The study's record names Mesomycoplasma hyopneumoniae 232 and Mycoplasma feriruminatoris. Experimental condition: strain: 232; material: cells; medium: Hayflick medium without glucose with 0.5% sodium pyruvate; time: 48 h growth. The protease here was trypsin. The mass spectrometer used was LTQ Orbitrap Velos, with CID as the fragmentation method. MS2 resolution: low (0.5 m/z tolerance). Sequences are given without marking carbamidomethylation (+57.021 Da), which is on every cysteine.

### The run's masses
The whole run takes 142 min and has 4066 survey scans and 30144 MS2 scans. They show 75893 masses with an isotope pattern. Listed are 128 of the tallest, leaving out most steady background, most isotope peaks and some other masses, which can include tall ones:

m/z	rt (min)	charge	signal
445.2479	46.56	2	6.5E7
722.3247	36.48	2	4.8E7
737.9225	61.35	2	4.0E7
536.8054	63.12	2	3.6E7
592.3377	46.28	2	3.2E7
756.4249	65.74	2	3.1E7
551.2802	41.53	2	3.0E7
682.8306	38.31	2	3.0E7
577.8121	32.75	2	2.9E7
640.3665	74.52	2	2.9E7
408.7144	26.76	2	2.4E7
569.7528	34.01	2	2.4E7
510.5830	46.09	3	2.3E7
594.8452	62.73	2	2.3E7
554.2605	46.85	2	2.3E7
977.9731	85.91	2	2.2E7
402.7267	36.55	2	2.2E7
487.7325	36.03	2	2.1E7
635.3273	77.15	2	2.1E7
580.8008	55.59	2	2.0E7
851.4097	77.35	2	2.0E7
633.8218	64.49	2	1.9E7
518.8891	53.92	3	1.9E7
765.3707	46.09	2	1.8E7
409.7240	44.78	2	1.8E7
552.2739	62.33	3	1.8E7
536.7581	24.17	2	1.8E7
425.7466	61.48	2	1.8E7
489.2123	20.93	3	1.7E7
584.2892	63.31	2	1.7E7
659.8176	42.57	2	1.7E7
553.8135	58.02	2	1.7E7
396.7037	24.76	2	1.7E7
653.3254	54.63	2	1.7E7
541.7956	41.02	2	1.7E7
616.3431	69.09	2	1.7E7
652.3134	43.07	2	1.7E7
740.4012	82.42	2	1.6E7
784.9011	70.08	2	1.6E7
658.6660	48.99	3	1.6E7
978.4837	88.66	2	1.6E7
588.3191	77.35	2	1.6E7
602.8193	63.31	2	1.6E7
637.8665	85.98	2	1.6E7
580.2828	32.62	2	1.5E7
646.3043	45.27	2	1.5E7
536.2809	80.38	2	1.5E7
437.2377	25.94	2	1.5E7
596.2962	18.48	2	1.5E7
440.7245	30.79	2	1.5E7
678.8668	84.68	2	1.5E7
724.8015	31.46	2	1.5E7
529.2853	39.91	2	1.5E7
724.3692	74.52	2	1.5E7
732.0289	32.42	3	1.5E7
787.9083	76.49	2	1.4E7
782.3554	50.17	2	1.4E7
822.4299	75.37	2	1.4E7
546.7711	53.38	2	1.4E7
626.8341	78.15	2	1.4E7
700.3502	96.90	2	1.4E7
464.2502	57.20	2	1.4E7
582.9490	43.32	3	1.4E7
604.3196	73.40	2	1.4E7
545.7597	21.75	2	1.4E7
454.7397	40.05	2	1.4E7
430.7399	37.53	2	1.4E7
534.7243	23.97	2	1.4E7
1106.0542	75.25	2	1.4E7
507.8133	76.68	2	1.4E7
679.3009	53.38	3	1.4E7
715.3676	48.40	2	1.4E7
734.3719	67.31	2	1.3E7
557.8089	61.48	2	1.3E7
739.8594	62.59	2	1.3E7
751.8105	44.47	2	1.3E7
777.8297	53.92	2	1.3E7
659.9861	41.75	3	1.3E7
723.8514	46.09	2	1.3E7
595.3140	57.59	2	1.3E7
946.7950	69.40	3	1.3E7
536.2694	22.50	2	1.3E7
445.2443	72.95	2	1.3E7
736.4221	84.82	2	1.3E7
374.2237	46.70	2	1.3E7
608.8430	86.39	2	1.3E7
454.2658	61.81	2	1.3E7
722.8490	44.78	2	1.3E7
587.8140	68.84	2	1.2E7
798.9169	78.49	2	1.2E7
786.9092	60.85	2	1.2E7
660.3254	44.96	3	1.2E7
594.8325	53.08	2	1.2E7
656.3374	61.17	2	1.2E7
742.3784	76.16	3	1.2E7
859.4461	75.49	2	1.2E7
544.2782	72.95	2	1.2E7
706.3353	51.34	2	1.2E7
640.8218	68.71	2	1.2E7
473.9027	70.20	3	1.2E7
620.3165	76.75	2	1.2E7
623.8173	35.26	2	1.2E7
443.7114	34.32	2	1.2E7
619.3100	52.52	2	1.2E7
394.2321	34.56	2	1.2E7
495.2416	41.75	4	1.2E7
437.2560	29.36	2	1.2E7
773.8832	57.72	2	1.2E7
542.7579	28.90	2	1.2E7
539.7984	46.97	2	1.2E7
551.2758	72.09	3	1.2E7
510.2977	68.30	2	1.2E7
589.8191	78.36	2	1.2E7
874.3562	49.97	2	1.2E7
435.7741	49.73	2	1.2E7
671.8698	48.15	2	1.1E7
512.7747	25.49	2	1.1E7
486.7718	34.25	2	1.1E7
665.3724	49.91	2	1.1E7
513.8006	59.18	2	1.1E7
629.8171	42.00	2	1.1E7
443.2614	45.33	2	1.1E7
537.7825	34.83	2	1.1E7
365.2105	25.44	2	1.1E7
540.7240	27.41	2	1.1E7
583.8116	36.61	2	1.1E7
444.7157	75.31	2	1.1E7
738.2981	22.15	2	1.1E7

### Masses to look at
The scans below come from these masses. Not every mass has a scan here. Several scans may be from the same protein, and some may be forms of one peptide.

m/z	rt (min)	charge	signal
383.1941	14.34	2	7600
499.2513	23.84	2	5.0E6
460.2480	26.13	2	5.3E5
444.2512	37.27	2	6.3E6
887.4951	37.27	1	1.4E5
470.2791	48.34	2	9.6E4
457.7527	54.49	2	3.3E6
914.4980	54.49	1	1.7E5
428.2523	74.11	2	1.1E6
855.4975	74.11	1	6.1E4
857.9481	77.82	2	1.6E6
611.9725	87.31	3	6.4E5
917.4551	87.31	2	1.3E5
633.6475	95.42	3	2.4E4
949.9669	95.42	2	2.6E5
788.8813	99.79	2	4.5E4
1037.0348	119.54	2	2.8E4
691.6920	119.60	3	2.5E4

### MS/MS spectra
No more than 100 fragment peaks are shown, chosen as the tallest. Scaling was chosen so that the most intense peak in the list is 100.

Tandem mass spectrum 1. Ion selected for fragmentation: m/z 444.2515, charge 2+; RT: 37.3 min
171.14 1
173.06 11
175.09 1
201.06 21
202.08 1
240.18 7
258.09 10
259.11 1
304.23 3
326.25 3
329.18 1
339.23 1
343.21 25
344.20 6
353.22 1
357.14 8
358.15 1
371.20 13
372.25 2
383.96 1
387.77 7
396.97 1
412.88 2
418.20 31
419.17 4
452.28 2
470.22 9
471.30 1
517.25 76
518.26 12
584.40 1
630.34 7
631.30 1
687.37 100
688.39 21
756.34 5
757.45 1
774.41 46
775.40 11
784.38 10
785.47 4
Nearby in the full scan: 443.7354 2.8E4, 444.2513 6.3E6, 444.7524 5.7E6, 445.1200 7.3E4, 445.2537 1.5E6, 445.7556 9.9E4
Potential peptides:
  ISGLVNER (very high, 99%)
Peak annotations: 173.06 = a2, 175.09 = y1, 201.06 = b2, 240.18 = b3-H2O, 258.09 = b3, 304.23 = y2, 343.21 = a4, 371.20 = b4, 372.25 = b4 isotope, 387.77 = y7++, 418.20 = y3, 419.17 = y3 isotope, 470.22 = b5, 471.30 = b5 isotope, 517.25 = y4, 518.26 = y4 isotope, 630.34 = y5, 631.30 = y5 isotope, 687.37 = y6, 688.39 = y6 isotope, 756.34 = y7-H2O, 774.41 = y7, 775.40 = y7 isotope

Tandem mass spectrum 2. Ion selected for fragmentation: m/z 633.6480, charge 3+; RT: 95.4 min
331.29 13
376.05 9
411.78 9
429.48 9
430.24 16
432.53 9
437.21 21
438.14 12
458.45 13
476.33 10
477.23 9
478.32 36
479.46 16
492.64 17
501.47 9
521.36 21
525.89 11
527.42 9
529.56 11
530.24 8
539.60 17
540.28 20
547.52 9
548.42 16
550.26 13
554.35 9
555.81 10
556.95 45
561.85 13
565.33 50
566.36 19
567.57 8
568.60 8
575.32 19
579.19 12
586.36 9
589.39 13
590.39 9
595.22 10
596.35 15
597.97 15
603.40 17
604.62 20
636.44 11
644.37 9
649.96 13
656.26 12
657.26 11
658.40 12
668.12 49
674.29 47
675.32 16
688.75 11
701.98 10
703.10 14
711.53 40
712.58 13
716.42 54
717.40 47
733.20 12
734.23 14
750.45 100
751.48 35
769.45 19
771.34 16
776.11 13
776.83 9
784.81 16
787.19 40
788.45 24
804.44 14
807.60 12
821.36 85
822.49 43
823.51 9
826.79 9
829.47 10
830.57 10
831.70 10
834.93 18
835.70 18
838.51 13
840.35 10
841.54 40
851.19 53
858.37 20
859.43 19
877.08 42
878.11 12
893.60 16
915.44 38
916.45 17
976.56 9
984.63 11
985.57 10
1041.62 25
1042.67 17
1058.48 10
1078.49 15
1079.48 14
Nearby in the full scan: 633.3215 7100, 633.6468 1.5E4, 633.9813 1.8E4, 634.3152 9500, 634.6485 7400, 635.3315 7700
Potential peptides:
  TEEAGWLAGYANASFLAK (very high, 99%)
Peak annotations: 331.29 = y3, 458.45 = b9++, 478.32 = y4, 521.36 = y10++, 556.95 = y11++, 565.33 = y5, 566.36 = y5 isotope, 575.32 = b11++, 636.44 = y6, 656.26 = b6-H2O, 668.12 = b13++, 674.29 = b6, 675.32 = b6 isotope, 711.53 = b14++, 750.45 = y7, 751.48 = y7 isotope, 804.44 = y8-NH3, 821.36 = y8, 822.49 = y8 isotope, 834.93 = y16++, 840.35 = b8-H2O, 841.54 = b16++, 858.37 = b8, 877.08 = b17++, 915.44 = b9, 916.45 = b9 isotope, 1041.62 = y10, 1042.67 = y10 isotope, 1078.49 = b10

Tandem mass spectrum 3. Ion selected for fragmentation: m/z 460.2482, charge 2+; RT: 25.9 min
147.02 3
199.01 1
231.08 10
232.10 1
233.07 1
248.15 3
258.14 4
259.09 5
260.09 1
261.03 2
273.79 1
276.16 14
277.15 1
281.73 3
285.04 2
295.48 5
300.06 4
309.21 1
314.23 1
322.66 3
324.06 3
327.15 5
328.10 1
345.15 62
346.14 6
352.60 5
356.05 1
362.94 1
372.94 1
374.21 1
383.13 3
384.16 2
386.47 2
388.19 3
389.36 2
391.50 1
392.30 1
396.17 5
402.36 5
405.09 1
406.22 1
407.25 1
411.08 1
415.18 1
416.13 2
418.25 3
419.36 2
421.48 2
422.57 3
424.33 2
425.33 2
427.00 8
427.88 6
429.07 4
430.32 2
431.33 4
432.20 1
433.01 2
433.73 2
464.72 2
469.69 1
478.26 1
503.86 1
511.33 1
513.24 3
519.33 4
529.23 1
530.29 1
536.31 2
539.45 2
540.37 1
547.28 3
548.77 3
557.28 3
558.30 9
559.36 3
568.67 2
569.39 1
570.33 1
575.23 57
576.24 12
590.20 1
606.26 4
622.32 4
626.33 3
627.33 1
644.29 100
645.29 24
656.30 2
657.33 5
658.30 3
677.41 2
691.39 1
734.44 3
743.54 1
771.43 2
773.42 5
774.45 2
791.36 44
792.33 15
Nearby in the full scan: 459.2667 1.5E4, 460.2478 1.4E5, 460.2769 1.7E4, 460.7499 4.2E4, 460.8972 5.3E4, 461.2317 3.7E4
Potential peptides:
  KFPSDPTK (very high, 99%)
Peak annotations: 147.02 = y1, 231.08 = y2-NH3 or y4++, 258.14 = b2-H2O, 259.09 = b2-NH3, 276.16 = b2, 322.66 = y6++, 327.15 = y3-H2O, 345.15 = y3, 396.17 = y7++, 557.28 = b5-H2O, 558.30 = b5-NH3, 559.36 = b5-NH3 isotope, 575.23 = b5, 576.24 = b5 isotope, 626.33 = y6-H2O, 627.33 = y6-H2O isotope, 644.29 = y6, 645.29 = y6 isotope, 791.36 = y7, 792.33 = y7 isotope

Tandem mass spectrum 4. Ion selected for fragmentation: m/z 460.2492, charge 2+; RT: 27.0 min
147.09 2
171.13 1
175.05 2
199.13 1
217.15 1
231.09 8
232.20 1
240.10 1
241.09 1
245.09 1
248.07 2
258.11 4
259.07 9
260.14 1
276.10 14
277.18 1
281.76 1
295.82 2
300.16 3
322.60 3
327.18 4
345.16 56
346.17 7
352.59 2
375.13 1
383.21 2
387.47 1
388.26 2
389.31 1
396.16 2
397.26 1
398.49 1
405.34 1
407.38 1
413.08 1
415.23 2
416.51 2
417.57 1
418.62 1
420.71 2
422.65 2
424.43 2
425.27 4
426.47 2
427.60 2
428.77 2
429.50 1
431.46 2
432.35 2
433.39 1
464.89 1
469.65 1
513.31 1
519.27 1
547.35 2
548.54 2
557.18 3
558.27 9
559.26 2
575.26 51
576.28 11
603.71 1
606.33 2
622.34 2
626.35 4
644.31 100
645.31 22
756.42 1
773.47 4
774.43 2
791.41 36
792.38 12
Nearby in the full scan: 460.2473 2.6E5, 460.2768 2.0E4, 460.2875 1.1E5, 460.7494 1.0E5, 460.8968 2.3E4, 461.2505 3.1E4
The same precursor as scan 3. Shared peaks include scan 3's b2, b5, y1, y3, y6, y6++, y7 and y7++.
Potential peptides:
  KFPSDPTK (very high, 99%)
Peak annotations: 147.09 = y1, 231.09 = y2-NH3 or y4++, 258.11 = b2-H2O, 259.07 = b2-NH3, 276.10 = b2, 322.60 = y6++, 327.18 = y3-H2O, 345.16 = y3, 396.16 = y7++, 557.18 = b5-H2O, 558.27 = b5-NH3, 559.26 = b5-NH3 isotope, 575.26 = b5, 576.28 = b5 isotope, 626.35 = y6-H2O, 644.31 = y6, 645.31 = y6 isotope, 791.41 = y7, 792.38 = y7 isotope

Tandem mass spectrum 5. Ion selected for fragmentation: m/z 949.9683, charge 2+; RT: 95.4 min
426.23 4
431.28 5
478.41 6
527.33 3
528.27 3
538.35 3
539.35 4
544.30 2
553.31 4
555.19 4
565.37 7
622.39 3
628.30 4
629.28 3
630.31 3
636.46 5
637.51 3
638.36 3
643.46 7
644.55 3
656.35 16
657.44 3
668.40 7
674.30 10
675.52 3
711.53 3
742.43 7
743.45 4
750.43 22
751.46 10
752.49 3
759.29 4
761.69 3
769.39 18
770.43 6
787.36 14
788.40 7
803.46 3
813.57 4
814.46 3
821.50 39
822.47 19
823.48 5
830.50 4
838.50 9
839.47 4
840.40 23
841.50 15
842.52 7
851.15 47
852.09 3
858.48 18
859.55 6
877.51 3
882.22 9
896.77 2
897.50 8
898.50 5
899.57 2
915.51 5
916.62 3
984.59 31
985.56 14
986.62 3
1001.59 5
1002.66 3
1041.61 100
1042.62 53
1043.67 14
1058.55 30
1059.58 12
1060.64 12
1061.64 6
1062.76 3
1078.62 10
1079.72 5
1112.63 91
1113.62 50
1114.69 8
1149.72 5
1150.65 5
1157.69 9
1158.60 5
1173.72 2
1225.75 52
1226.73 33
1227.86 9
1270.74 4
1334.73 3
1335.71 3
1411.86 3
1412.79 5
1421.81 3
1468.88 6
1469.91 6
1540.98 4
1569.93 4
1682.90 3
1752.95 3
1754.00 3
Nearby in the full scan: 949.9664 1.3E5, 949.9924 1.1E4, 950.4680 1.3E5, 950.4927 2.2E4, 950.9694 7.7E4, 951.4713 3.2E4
The same neutral mass as scan 2, in a different charge state and at about the same time. The peaks in common include scan 2's b9, b10, y4, y5, y6, y7, y8 and y10.
Potential peptides:
  TEEAGWLAGYANASFLAK (very high, 99%)
Peak annotations: 431.28 = b4, 478.41 = y4, 565.37 = y5, 636.46 = y6, 637.51 = y6 isotope, 656.35 = b6-H2O, 657.44 = b6-H2O isotope, 674.30 = b6, 750.43 = y7, 751.46 = y7 isotope, 769.39 = b7-H2O, 787.36 = b7, 788.40 = b7 isotope, 803.46 = y8-H2O, 821.50 = y8, 822.47 = y8 isotope, 830.50 = a8, 840.40 = b8-H2O, 841.50 = b8-H2O isotope, 858.48 = b8, 859.55 = b8 isotope, 897.50 = b9-H2O, 898.50 = b9-H2O isotope, 915.51 = b9, 916.62 = b9 isotope, 984.59 = y9, 985.56 = y9 isotope, 1041.61 = y10, 1042.62 = y10 isotope, 1060.64 = b10-H2O, 1061.64 = b10-H2O isotope, 1078.62 = b10, 1079.72 = b10 isotope, 1112.63 = y11, 1113.62 = y11 isotope, 1149.72 = b11, 1225.75 = y12, 1226.73 = y12 isotope, 1334.73 = b13, 1335.71 = b13 isotope, 1411.86 = y13, 1421.81 = b14, 1468.88 = y14, 1469.91 = y14 isotope, 1752.95 = b17, 1754.00 = b17 isotope

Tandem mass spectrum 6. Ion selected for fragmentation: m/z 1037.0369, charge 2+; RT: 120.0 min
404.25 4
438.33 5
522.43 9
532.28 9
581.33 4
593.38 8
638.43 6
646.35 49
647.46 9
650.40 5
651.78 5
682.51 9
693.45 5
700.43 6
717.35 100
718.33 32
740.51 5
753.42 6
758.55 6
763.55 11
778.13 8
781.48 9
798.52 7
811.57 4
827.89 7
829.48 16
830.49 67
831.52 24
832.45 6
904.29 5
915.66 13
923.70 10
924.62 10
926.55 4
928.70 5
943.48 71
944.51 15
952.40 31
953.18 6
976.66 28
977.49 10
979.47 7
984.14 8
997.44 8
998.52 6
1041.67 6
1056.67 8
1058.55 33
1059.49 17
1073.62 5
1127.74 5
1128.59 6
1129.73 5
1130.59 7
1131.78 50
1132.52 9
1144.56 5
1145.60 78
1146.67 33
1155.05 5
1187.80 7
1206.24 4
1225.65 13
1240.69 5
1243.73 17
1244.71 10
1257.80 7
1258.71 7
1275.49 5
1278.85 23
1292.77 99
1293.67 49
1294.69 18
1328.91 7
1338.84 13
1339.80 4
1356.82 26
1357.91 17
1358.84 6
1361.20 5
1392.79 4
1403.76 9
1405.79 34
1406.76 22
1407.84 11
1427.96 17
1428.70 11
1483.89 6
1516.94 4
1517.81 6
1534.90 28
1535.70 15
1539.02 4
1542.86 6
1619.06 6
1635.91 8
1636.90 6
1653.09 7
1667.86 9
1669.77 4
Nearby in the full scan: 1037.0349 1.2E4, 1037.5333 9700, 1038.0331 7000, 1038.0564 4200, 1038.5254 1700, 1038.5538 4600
Potential peptides:
  VAGPLTEIFSDIIANQNDR (very high, 99%)
Peak annotations: 404.25 = y3, 438.33 = b5, 532.28 = y4, 646.35 = y5, 647.46 = y5 isotope, 650.40 = b7-H2O, 700.43 = y6-NH3, 717.35 = y6, 718.33 = y6 isotope, 763.55 = b8-H2O, 781.48 = b8, 830.49 = y7, 831.52 = y7 isotope, 923.70 = y16++, 926.55 = y8-NH3, 928.70 = b9, 943.48 = y8, 944.51 = y8 isotope, 952.40 = y17++, 1058.55 = y9, 1059.49 = y9 isotope, 1128.59 = y10-NH3, 1129.73 = y10-NH3 isotope, 1130.59 = b11, 1145.60 = y10, 1146.67 = y10 isotope, 1225.65 = b12-H2O, 1243.73 = b12, 1244.71 = b12 isotope, 1292.77 = y11, 1293.67 = y11 isotope, 1338.84 = b13-H2O, 1339.80 = b13-H2O isotope, 1356.82 = b13, 1357.91 = b13 isotope, 1405.79 = y12, 1406.76 = y12 isotope, 1427.96 = b14, 1517.81 = y13-NH3, 1534.90 = y13, 1535.70 = y13 isotope, 1635.91 = y14, 1636.90 = y14 isotope

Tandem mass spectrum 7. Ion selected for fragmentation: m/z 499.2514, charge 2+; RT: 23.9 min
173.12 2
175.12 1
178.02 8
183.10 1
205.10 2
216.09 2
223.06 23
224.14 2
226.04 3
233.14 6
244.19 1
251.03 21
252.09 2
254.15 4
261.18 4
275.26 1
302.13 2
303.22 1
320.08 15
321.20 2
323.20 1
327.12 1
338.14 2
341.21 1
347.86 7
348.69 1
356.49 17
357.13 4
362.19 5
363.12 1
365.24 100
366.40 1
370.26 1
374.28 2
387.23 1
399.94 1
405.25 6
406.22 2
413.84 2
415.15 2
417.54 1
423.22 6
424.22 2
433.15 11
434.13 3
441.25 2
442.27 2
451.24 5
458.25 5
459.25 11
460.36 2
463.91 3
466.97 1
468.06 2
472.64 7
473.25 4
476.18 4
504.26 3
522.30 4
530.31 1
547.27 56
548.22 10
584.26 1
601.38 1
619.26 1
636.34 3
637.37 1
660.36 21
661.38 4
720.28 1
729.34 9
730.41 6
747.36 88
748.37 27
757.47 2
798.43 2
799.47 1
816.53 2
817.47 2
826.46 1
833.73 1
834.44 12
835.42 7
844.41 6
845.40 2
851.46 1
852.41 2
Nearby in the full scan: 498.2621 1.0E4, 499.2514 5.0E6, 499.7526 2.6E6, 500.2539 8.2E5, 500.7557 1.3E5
Potential peptides:
  YSSLANTNK (very high, 99%)
Peak annotations: 223.06 = a2, 233.14 = b2-H2O, 251.03 = b2, 261.18 = y2, 320.08 = b3-H2O, 362.19 = y3, 363.12 = y3 isotope, 365.24 = y7-H2O++, 374.28 = y7++, 423.22 = a4, 433.15 = b4-H2O, 434.13 = b4-H2O isotope, 451.24 = b4, 458.25 = y4-H2O, 459.25 = y4-NH3, 460.36 = y4-NH3 isotope, 476.18 = y4, 504.26 = b5-H2O, 522.30 = b5, 547.27 = y5, 548.22 = y5 isotope, 636.34 = b6, 637.37 = b6 isotope, 660.36 = y6, 661.38 = y6 isotope, 729.34 = y7-H2O, 747.36 = y7, 748.37 = y7 isotope, 834.44 = y8, 835.42 = y8 isotope

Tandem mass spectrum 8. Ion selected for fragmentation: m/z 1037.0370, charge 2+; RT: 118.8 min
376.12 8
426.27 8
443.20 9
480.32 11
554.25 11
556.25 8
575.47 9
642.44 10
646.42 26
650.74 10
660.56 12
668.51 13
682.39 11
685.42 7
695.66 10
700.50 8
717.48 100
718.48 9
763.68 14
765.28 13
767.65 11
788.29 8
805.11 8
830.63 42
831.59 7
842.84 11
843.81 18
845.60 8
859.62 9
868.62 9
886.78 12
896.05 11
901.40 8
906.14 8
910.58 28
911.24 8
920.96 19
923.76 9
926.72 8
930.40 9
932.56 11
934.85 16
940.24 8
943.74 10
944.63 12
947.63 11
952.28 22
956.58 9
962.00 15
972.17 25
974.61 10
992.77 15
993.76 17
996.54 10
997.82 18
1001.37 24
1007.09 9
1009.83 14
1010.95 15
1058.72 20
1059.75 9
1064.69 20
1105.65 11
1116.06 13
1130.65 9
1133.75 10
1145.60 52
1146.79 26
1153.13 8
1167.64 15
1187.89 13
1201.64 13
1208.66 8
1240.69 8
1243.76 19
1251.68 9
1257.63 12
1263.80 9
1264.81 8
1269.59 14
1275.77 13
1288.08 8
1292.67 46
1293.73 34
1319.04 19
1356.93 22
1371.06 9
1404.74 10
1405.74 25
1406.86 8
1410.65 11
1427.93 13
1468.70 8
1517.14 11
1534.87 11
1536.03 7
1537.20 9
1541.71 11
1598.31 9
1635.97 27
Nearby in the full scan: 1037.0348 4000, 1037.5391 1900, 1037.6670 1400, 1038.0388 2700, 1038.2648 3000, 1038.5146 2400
Same precursor as scan 6. The peaks in common include scan 6's y9, y10, y11, y12, y13, y14, y16++ and y17++.
Potential peptides:
  VAGPLTEIFSDIIANQNDR (very high, 99%)
Peak annotations: 646.42 = y5, 668.51 = b7, 700.50 = y6-NH3, 717.48 = y6, 718.48 = y6 isotope, 763.68 = b8-H2O, 830.63 = y7, 831.59 = y7 isotope, 910.58 = b9-H2O, 923.76 = y16++, 926.72 = y8-NH3, 943.74 = y8, 952.28 = y17++, 1058.72 = y9, 1059.75 = y9 isotope, 1130.65 = b11, 1145.60 = y10, 1146.79 = y10 isotope, 1243.76 = b12, 1275.77 = y11-NH3, 1292.67 = y11, 1293.73 = y11 isotope, 1356.93 = b13, 1405.74 = y12, 1406.86 = y12 isotope, 1427.93 = b14, 1534.87 = y13, 1536.03 = y13 isotope, 1635.97 = y14

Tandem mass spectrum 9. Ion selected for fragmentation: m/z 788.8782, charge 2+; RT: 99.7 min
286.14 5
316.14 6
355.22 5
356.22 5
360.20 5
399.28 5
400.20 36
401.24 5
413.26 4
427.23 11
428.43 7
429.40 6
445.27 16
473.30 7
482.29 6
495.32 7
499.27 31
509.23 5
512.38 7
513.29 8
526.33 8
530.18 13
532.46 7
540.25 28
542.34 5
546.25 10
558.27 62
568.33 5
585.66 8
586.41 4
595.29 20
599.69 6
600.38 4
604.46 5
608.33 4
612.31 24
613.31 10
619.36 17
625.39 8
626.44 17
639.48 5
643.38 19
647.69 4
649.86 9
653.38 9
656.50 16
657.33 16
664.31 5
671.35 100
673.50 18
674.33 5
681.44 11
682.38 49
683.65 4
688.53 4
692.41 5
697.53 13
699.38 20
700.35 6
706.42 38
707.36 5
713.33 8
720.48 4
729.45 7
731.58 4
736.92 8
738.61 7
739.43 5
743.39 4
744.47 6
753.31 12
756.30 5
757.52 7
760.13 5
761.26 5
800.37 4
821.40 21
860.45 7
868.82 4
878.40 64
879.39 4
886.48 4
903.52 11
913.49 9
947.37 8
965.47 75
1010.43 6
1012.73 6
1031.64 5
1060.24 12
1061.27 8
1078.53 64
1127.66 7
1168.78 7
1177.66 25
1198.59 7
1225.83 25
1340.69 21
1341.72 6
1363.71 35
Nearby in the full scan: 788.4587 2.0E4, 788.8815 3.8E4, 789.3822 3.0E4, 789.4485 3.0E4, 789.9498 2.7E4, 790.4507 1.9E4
Potential peptides:
  NVWVLSGFQHGDAF (very high, 99%)
Peak annotations: 400.20 = b3, 401.24 = b3 isotope, 482.29 = b4-NH3, 499.27 = b4, 540.25 = y10++, 546.25 = y5, 595.29 = b5-NH3, 612.31 = b5, 613.31 = b5 isotope, 673.50 = y12-H2O++, 674.33 = y6, 681.44 = b6-H2O, 682.38 = b6-NH3 or y12++, 699.38 = b6, 700.35 = b6 isotope, 706.42 = b13++, 821.40 = y7, 860.45 = y8-H2O, 878.40 = y8, 879.39 = y8 isotope, 886.48 = b8-NH3, 903.52 = b8, 947.37 = y9-H2O, 965.47 = y9, 1031.64 = b9, 1078.53 = y10, 1168.78 = b10, 1177.66 = y11, 1340.69 = b12, 1341.72 = b12 isotope, 1363.71 = y12

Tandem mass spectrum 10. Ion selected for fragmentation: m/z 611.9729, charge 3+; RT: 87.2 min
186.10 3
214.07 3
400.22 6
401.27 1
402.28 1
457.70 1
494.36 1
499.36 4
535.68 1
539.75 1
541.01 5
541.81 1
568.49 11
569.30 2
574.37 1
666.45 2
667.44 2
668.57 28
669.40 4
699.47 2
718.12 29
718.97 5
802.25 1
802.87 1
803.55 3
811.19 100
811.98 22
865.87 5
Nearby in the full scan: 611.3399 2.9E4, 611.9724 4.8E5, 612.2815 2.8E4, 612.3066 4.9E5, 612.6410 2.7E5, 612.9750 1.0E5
Relative to scan 9, the neutral mass is about 257.16 Da heavier. Recurring here: scan 9's b3 and b4. Moved by the same mass, divided by the ion's charge: scan 9's y5 to 803.55 (y7 here), y10++ to 668.57 (y12++ here).
Potential peptides:
  NVWVLSGFQHGDAFTR (very high, 99%)
Peak annotations: 186.10 = a2, 214.07 = b2, 400.22 = b3, 401.27 = b3 isotope, 499.36 = b4, 568.49 = y10++, 666.45 = y6, 668.57 = y12++, 718.12 = y13++, 803.55 = y7, 811.19 = y14++

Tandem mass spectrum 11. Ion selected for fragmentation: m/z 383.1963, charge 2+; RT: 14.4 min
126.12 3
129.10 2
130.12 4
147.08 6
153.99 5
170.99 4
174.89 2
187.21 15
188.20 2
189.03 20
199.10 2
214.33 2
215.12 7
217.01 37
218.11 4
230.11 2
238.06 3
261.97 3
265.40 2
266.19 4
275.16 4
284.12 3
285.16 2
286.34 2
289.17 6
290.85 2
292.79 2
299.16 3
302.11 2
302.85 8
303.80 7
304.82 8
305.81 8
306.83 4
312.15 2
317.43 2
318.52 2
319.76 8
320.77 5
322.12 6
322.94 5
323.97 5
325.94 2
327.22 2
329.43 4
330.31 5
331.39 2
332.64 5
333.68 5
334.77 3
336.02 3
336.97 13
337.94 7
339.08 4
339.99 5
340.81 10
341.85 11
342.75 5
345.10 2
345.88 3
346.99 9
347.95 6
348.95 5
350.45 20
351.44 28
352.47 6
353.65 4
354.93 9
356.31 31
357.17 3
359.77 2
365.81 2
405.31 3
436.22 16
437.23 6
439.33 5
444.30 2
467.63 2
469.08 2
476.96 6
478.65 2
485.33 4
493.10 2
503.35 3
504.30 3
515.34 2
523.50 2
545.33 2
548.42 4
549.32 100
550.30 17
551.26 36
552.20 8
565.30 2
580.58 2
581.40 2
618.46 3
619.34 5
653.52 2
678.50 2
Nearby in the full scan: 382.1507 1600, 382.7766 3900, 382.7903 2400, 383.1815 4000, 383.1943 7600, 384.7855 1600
Potential peptides:
  SEIM[+15.9949]AAK (moderate, 75%)
  something unlisted (very low, 25%)
Peak annotations: 147.08 = y1, 189.03 = a2, 199.10 = b2-H2O, 217.01 = b2, 289.17 = y3, 312.15 = b3-H2O, 330.31 = b3, 436.22 = y4, 437.23 = y4 isotope, 549.32 = y5, 550.30 = y5 isotope, 619.34 = b6

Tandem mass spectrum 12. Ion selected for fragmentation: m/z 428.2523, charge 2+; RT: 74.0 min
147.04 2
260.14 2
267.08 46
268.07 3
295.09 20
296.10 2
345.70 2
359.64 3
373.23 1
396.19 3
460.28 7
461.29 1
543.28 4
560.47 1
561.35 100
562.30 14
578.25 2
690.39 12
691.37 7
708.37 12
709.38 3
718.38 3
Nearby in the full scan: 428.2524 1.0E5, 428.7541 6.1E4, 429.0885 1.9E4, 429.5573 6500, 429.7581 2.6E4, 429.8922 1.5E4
Potential peptides:
  FFTSILK (very high, 99%)
Peak annotations: 147.04 = y1, 260.14 = y2, 267.08 = a2, 295.09 = b2, 345.70 = y6-H2O++, 373.23 = y3, 396.19 = b3, 460.28 = y4, 461.29 = y4 isotope, 543.28 = y5-H2O, 561.35 = y5, 562.30 = y5 isotope, 578.25 = b5-H2O, 690.39 = y6-H2O, 708.37 = y6, 709.38 = b6

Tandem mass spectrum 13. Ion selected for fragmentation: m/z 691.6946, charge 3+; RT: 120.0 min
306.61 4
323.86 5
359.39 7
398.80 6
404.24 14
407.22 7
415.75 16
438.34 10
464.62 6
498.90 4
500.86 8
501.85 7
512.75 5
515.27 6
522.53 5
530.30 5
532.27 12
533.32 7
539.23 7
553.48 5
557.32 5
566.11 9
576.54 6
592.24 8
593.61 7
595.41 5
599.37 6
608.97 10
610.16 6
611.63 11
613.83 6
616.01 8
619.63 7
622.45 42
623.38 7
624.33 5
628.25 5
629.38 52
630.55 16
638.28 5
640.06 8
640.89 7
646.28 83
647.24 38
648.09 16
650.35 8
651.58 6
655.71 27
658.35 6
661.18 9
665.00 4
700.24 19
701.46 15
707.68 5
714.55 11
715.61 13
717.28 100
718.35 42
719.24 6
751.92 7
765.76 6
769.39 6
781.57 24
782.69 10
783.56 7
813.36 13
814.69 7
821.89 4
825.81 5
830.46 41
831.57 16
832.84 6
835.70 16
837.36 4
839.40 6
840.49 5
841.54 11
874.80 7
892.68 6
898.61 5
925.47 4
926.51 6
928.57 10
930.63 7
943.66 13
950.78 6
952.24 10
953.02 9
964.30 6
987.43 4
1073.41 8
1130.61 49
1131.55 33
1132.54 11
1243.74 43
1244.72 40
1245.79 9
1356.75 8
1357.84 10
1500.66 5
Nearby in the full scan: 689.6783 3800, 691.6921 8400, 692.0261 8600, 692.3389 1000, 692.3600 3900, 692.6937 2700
Same neutral mass as scan 8, in a different charge state. The peaks in common include scan 8's b11, b12, b13, y5, y6, y7 and y17++.
Potential peptides:
  VAGPLTEIFSDIIANQNDR (very high, 99%)
Peak annotations: 404.24 = y3, 415.75 = y7++, 438.34 = b5, 515.27 = y4-NH3, 532.27 = y4, 566.11 = b11++, 622.45 = b12++, 646.28 = y5, 647.24 = y5 isotope, 650.35 = b7-H2O, 700.24 = y6-NH3, 714.55 = b14++, 717.28 = y6, 718.35 = y6 isotope, 781.57 = b8, 782.69 = b8 isotope, 813.36 = y7-NH3, 830.46 = y7, 831.57 = y7 isotope, 835.70 = b16++, 892.68 = b17++, 926.51 = y8-NH3, 928.57 = b9, 943.66 = y8 or y17-NH3++, 952.24 = y17++, 1130.61 = b11, 1131.55 = b11 isotope, 1243.74 = b12, 1244.72 = b12 isotope, 1356.75 = b13

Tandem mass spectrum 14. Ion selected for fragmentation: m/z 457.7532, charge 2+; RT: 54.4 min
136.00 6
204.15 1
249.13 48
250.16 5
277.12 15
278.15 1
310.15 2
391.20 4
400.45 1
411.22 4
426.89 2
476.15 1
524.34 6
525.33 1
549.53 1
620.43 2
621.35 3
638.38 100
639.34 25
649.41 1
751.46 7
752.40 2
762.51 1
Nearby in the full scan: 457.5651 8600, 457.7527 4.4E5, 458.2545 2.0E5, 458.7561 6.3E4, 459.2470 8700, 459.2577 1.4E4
Potential peptides:
  YINLTYK (very high, 99%)
Peak annotations: 249.13 = a2, 277.12 = b2, 310.15 = y2, 391.20 = b3, 411.22 = y3, 524.34 = y4, 525.33 = y4 isotope, 620.43 = y5-H2O, 621.35 = y5-NH3, 638.38 = y5, 639.34 = y5 isotope

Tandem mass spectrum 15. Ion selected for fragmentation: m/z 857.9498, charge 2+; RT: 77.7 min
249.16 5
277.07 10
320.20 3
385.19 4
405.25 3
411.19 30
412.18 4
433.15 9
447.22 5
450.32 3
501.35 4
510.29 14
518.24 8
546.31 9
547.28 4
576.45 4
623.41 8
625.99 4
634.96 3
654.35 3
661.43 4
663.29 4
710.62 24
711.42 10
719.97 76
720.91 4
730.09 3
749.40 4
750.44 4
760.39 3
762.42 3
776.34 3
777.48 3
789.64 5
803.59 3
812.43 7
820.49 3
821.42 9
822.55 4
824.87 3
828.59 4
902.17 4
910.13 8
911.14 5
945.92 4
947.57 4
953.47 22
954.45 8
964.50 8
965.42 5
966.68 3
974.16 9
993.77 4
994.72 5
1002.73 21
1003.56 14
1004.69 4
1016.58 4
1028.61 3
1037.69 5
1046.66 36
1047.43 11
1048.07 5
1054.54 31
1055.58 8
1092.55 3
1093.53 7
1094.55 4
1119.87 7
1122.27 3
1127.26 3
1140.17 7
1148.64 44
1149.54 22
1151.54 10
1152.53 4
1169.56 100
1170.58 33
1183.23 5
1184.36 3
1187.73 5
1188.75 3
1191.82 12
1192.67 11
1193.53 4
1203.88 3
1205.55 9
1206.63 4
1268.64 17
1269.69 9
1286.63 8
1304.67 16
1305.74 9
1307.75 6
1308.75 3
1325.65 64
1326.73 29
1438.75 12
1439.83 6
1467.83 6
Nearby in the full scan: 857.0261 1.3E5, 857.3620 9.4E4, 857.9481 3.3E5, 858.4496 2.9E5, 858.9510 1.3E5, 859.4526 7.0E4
Potential peptides:
  YLIGVDTDQSLVYTK (very high, 99%)
Peak annotations: 249.16 = a2, 277.07 = b2, 411.19 = y3, 412.18 = y3 isotope, 447.22 = b4, 510.29 = y4, 518.24 = a5, 546.31 = b5, 547.28 = b5 isotope, 623.41 = y5, 661.43 = b6, 663.29 = y12++, 719.97 = y13++, 762.42 = b7, 820.49 = y7-H2O, 821.42 = y7-NH3, 822.55 = y7-NH3 isotope, 953.47 = y8, 954.45 = y8 isotope, 1054.54 = y9, 1055.58 = y9 isotope, 1092.55 = b10, 1151.54 = y10-H2O, 1169.56 = y10, 1170.58 = y10 isotope, 1205.55 = b11, 1206.63 = b11 isotope, 1268.64 = y11, 1269.69 = y11 isotope, 1286.63 = b12-H2O, 1304.67 = b12, 1305.74 = b12 isotope, 1325.65 = y12, 1326.73 = y12 isotope, 1438.75 = y13, 1467.83 = b13

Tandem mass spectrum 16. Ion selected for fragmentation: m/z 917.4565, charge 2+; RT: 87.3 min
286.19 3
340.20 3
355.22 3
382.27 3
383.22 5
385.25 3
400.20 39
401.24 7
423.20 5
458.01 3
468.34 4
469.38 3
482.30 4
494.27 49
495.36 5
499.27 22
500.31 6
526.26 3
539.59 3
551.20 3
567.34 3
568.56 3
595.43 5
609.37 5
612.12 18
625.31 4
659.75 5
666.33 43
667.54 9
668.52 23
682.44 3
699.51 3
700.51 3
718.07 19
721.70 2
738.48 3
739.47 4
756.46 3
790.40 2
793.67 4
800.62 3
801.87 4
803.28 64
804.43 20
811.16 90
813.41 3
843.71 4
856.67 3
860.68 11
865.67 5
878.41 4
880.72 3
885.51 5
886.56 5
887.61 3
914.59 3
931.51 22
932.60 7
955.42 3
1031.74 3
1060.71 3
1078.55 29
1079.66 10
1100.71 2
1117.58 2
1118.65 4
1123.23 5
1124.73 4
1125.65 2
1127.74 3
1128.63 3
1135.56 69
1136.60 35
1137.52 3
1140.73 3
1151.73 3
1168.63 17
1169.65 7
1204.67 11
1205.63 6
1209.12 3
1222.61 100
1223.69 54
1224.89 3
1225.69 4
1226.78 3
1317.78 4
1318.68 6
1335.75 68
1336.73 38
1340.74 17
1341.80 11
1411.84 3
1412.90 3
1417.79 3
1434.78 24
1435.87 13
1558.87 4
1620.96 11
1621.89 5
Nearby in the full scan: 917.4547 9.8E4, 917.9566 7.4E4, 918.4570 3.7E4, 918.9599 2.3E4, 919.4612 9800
The same neutral mass as scan 10, in a different charge state and at about the same time. The peaks in common include that scan's b3, b4, y6, y7, y12++, y13++ and y14++.
Potential peptides:
  NVWVLSGFQHGDAFTR (very high, 99%)
Peak annotations: 382.27 = b3-H2O, 383.22 = b3-NH3, 400.20 = b3, 401.24 = b3 isotope, 423.20 = y3, 482.30 = b4-NH3, 494.27 = y4, 495.36 = y4 isotope, 499.27 = b4, 500.31 = b4 isotope, 595.43 = b5-NH3, 609.37 = y5, 612.12 = y11++, 666.33 = y6, 668.52 = y12++, 682.44 = b6-NH3, 699.51 = b6, 718.07 = y13++, 738.48 = b7-H2O, 739.47 = b7-NH3, 756.46 = b7, 803.28 = y7, 804.43 = y7 isotope, 811.16 = y14++, 860.68 = y15++, 885.51 = b8-H2O, 931.51 = y8, 932.60 = y8 isotope, 1078.55 = y9, 1079.66 = y9 isotope, 1117.58 = y10-H2O, 1135.56 = y10, 1136.60 = y10 isotope, 1168.63 = b10, 1169.65 = b10 isotope, 1204.67 = y11-H2O, 1222.61 = y11, 1223.69 = y11 isotope, 1225.69 = b11, 1226.78 = b11 isotope, 1318.68 = y12-NH3, 1335.75 = y12, 1336.73 = y12 isotope, 1340.74 = b12, 1341.80 = b12 isotope, 1411.84 = b13, 1412.90 = b13 isotope, 1417.79 = y13-NH3, 1434.78 = y13, 1435.87 = y13 isotope, 1558.87 = b14, 1620.96 = y14, 1621.89 = y14 isotope

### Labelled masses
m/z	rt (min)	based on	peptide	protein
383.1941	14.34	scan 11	SEIM[+15.9949]AAK (uncertain)	mhp623, if the peptide is right
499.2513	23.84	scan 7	YSSLANTNK	mhp623
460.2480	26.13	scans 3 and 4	KFPSDPTK	mhp623
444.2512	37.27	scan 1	ISGLVNER	mhp623
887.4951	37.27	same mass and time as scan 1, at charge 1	ISGLVNER	mhp623
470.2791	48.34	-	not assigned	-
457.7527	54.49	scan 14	YINLTYK	mhp623
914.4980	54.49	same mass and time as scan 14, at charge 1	YINLTYK	mhp623
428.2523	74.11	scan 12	FFTSILK	mhp623
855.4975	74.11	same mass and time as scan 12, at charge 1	FFTSILK	mhp623
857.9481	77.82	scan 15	YLIGVDTDQSLVYTK	mhp623
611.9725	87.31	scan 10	NVWVLSGFQHGDAFTR	mhp623
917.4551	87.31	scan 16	NVWVLSGFQHGDAFTR	mhp623
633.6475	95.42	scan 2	TEEAGWLAGYANASFLAK	mhp623
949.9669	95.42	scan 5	TEEAGWLAGYANASFLAK	mhp623
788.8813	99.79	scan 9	NVWVLSGFQHGDAF	mhp623
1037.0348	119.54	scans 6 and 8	VAGPLTEIFSDIIANQNDR	mhp623
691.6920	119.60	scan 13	VAGPLTEIFSDIIANQNDR	mhp623

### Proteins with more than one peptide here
- Scans 1, 2, 3, 4, 5, 6, 7, 8, 9, 10, 12, 13, 14, 15 and 16: 10 peptides of ABC transporter substrate-binding protein PnrA-like domain-containing protein (mhp623, Q5ZZT4, Mesomycoplasma hyopneumoniae). These scans cover residues 54-61, 127-151, 186-218, 294-327 and 332-338 of its 451 residues. Scan 11 may belong here too.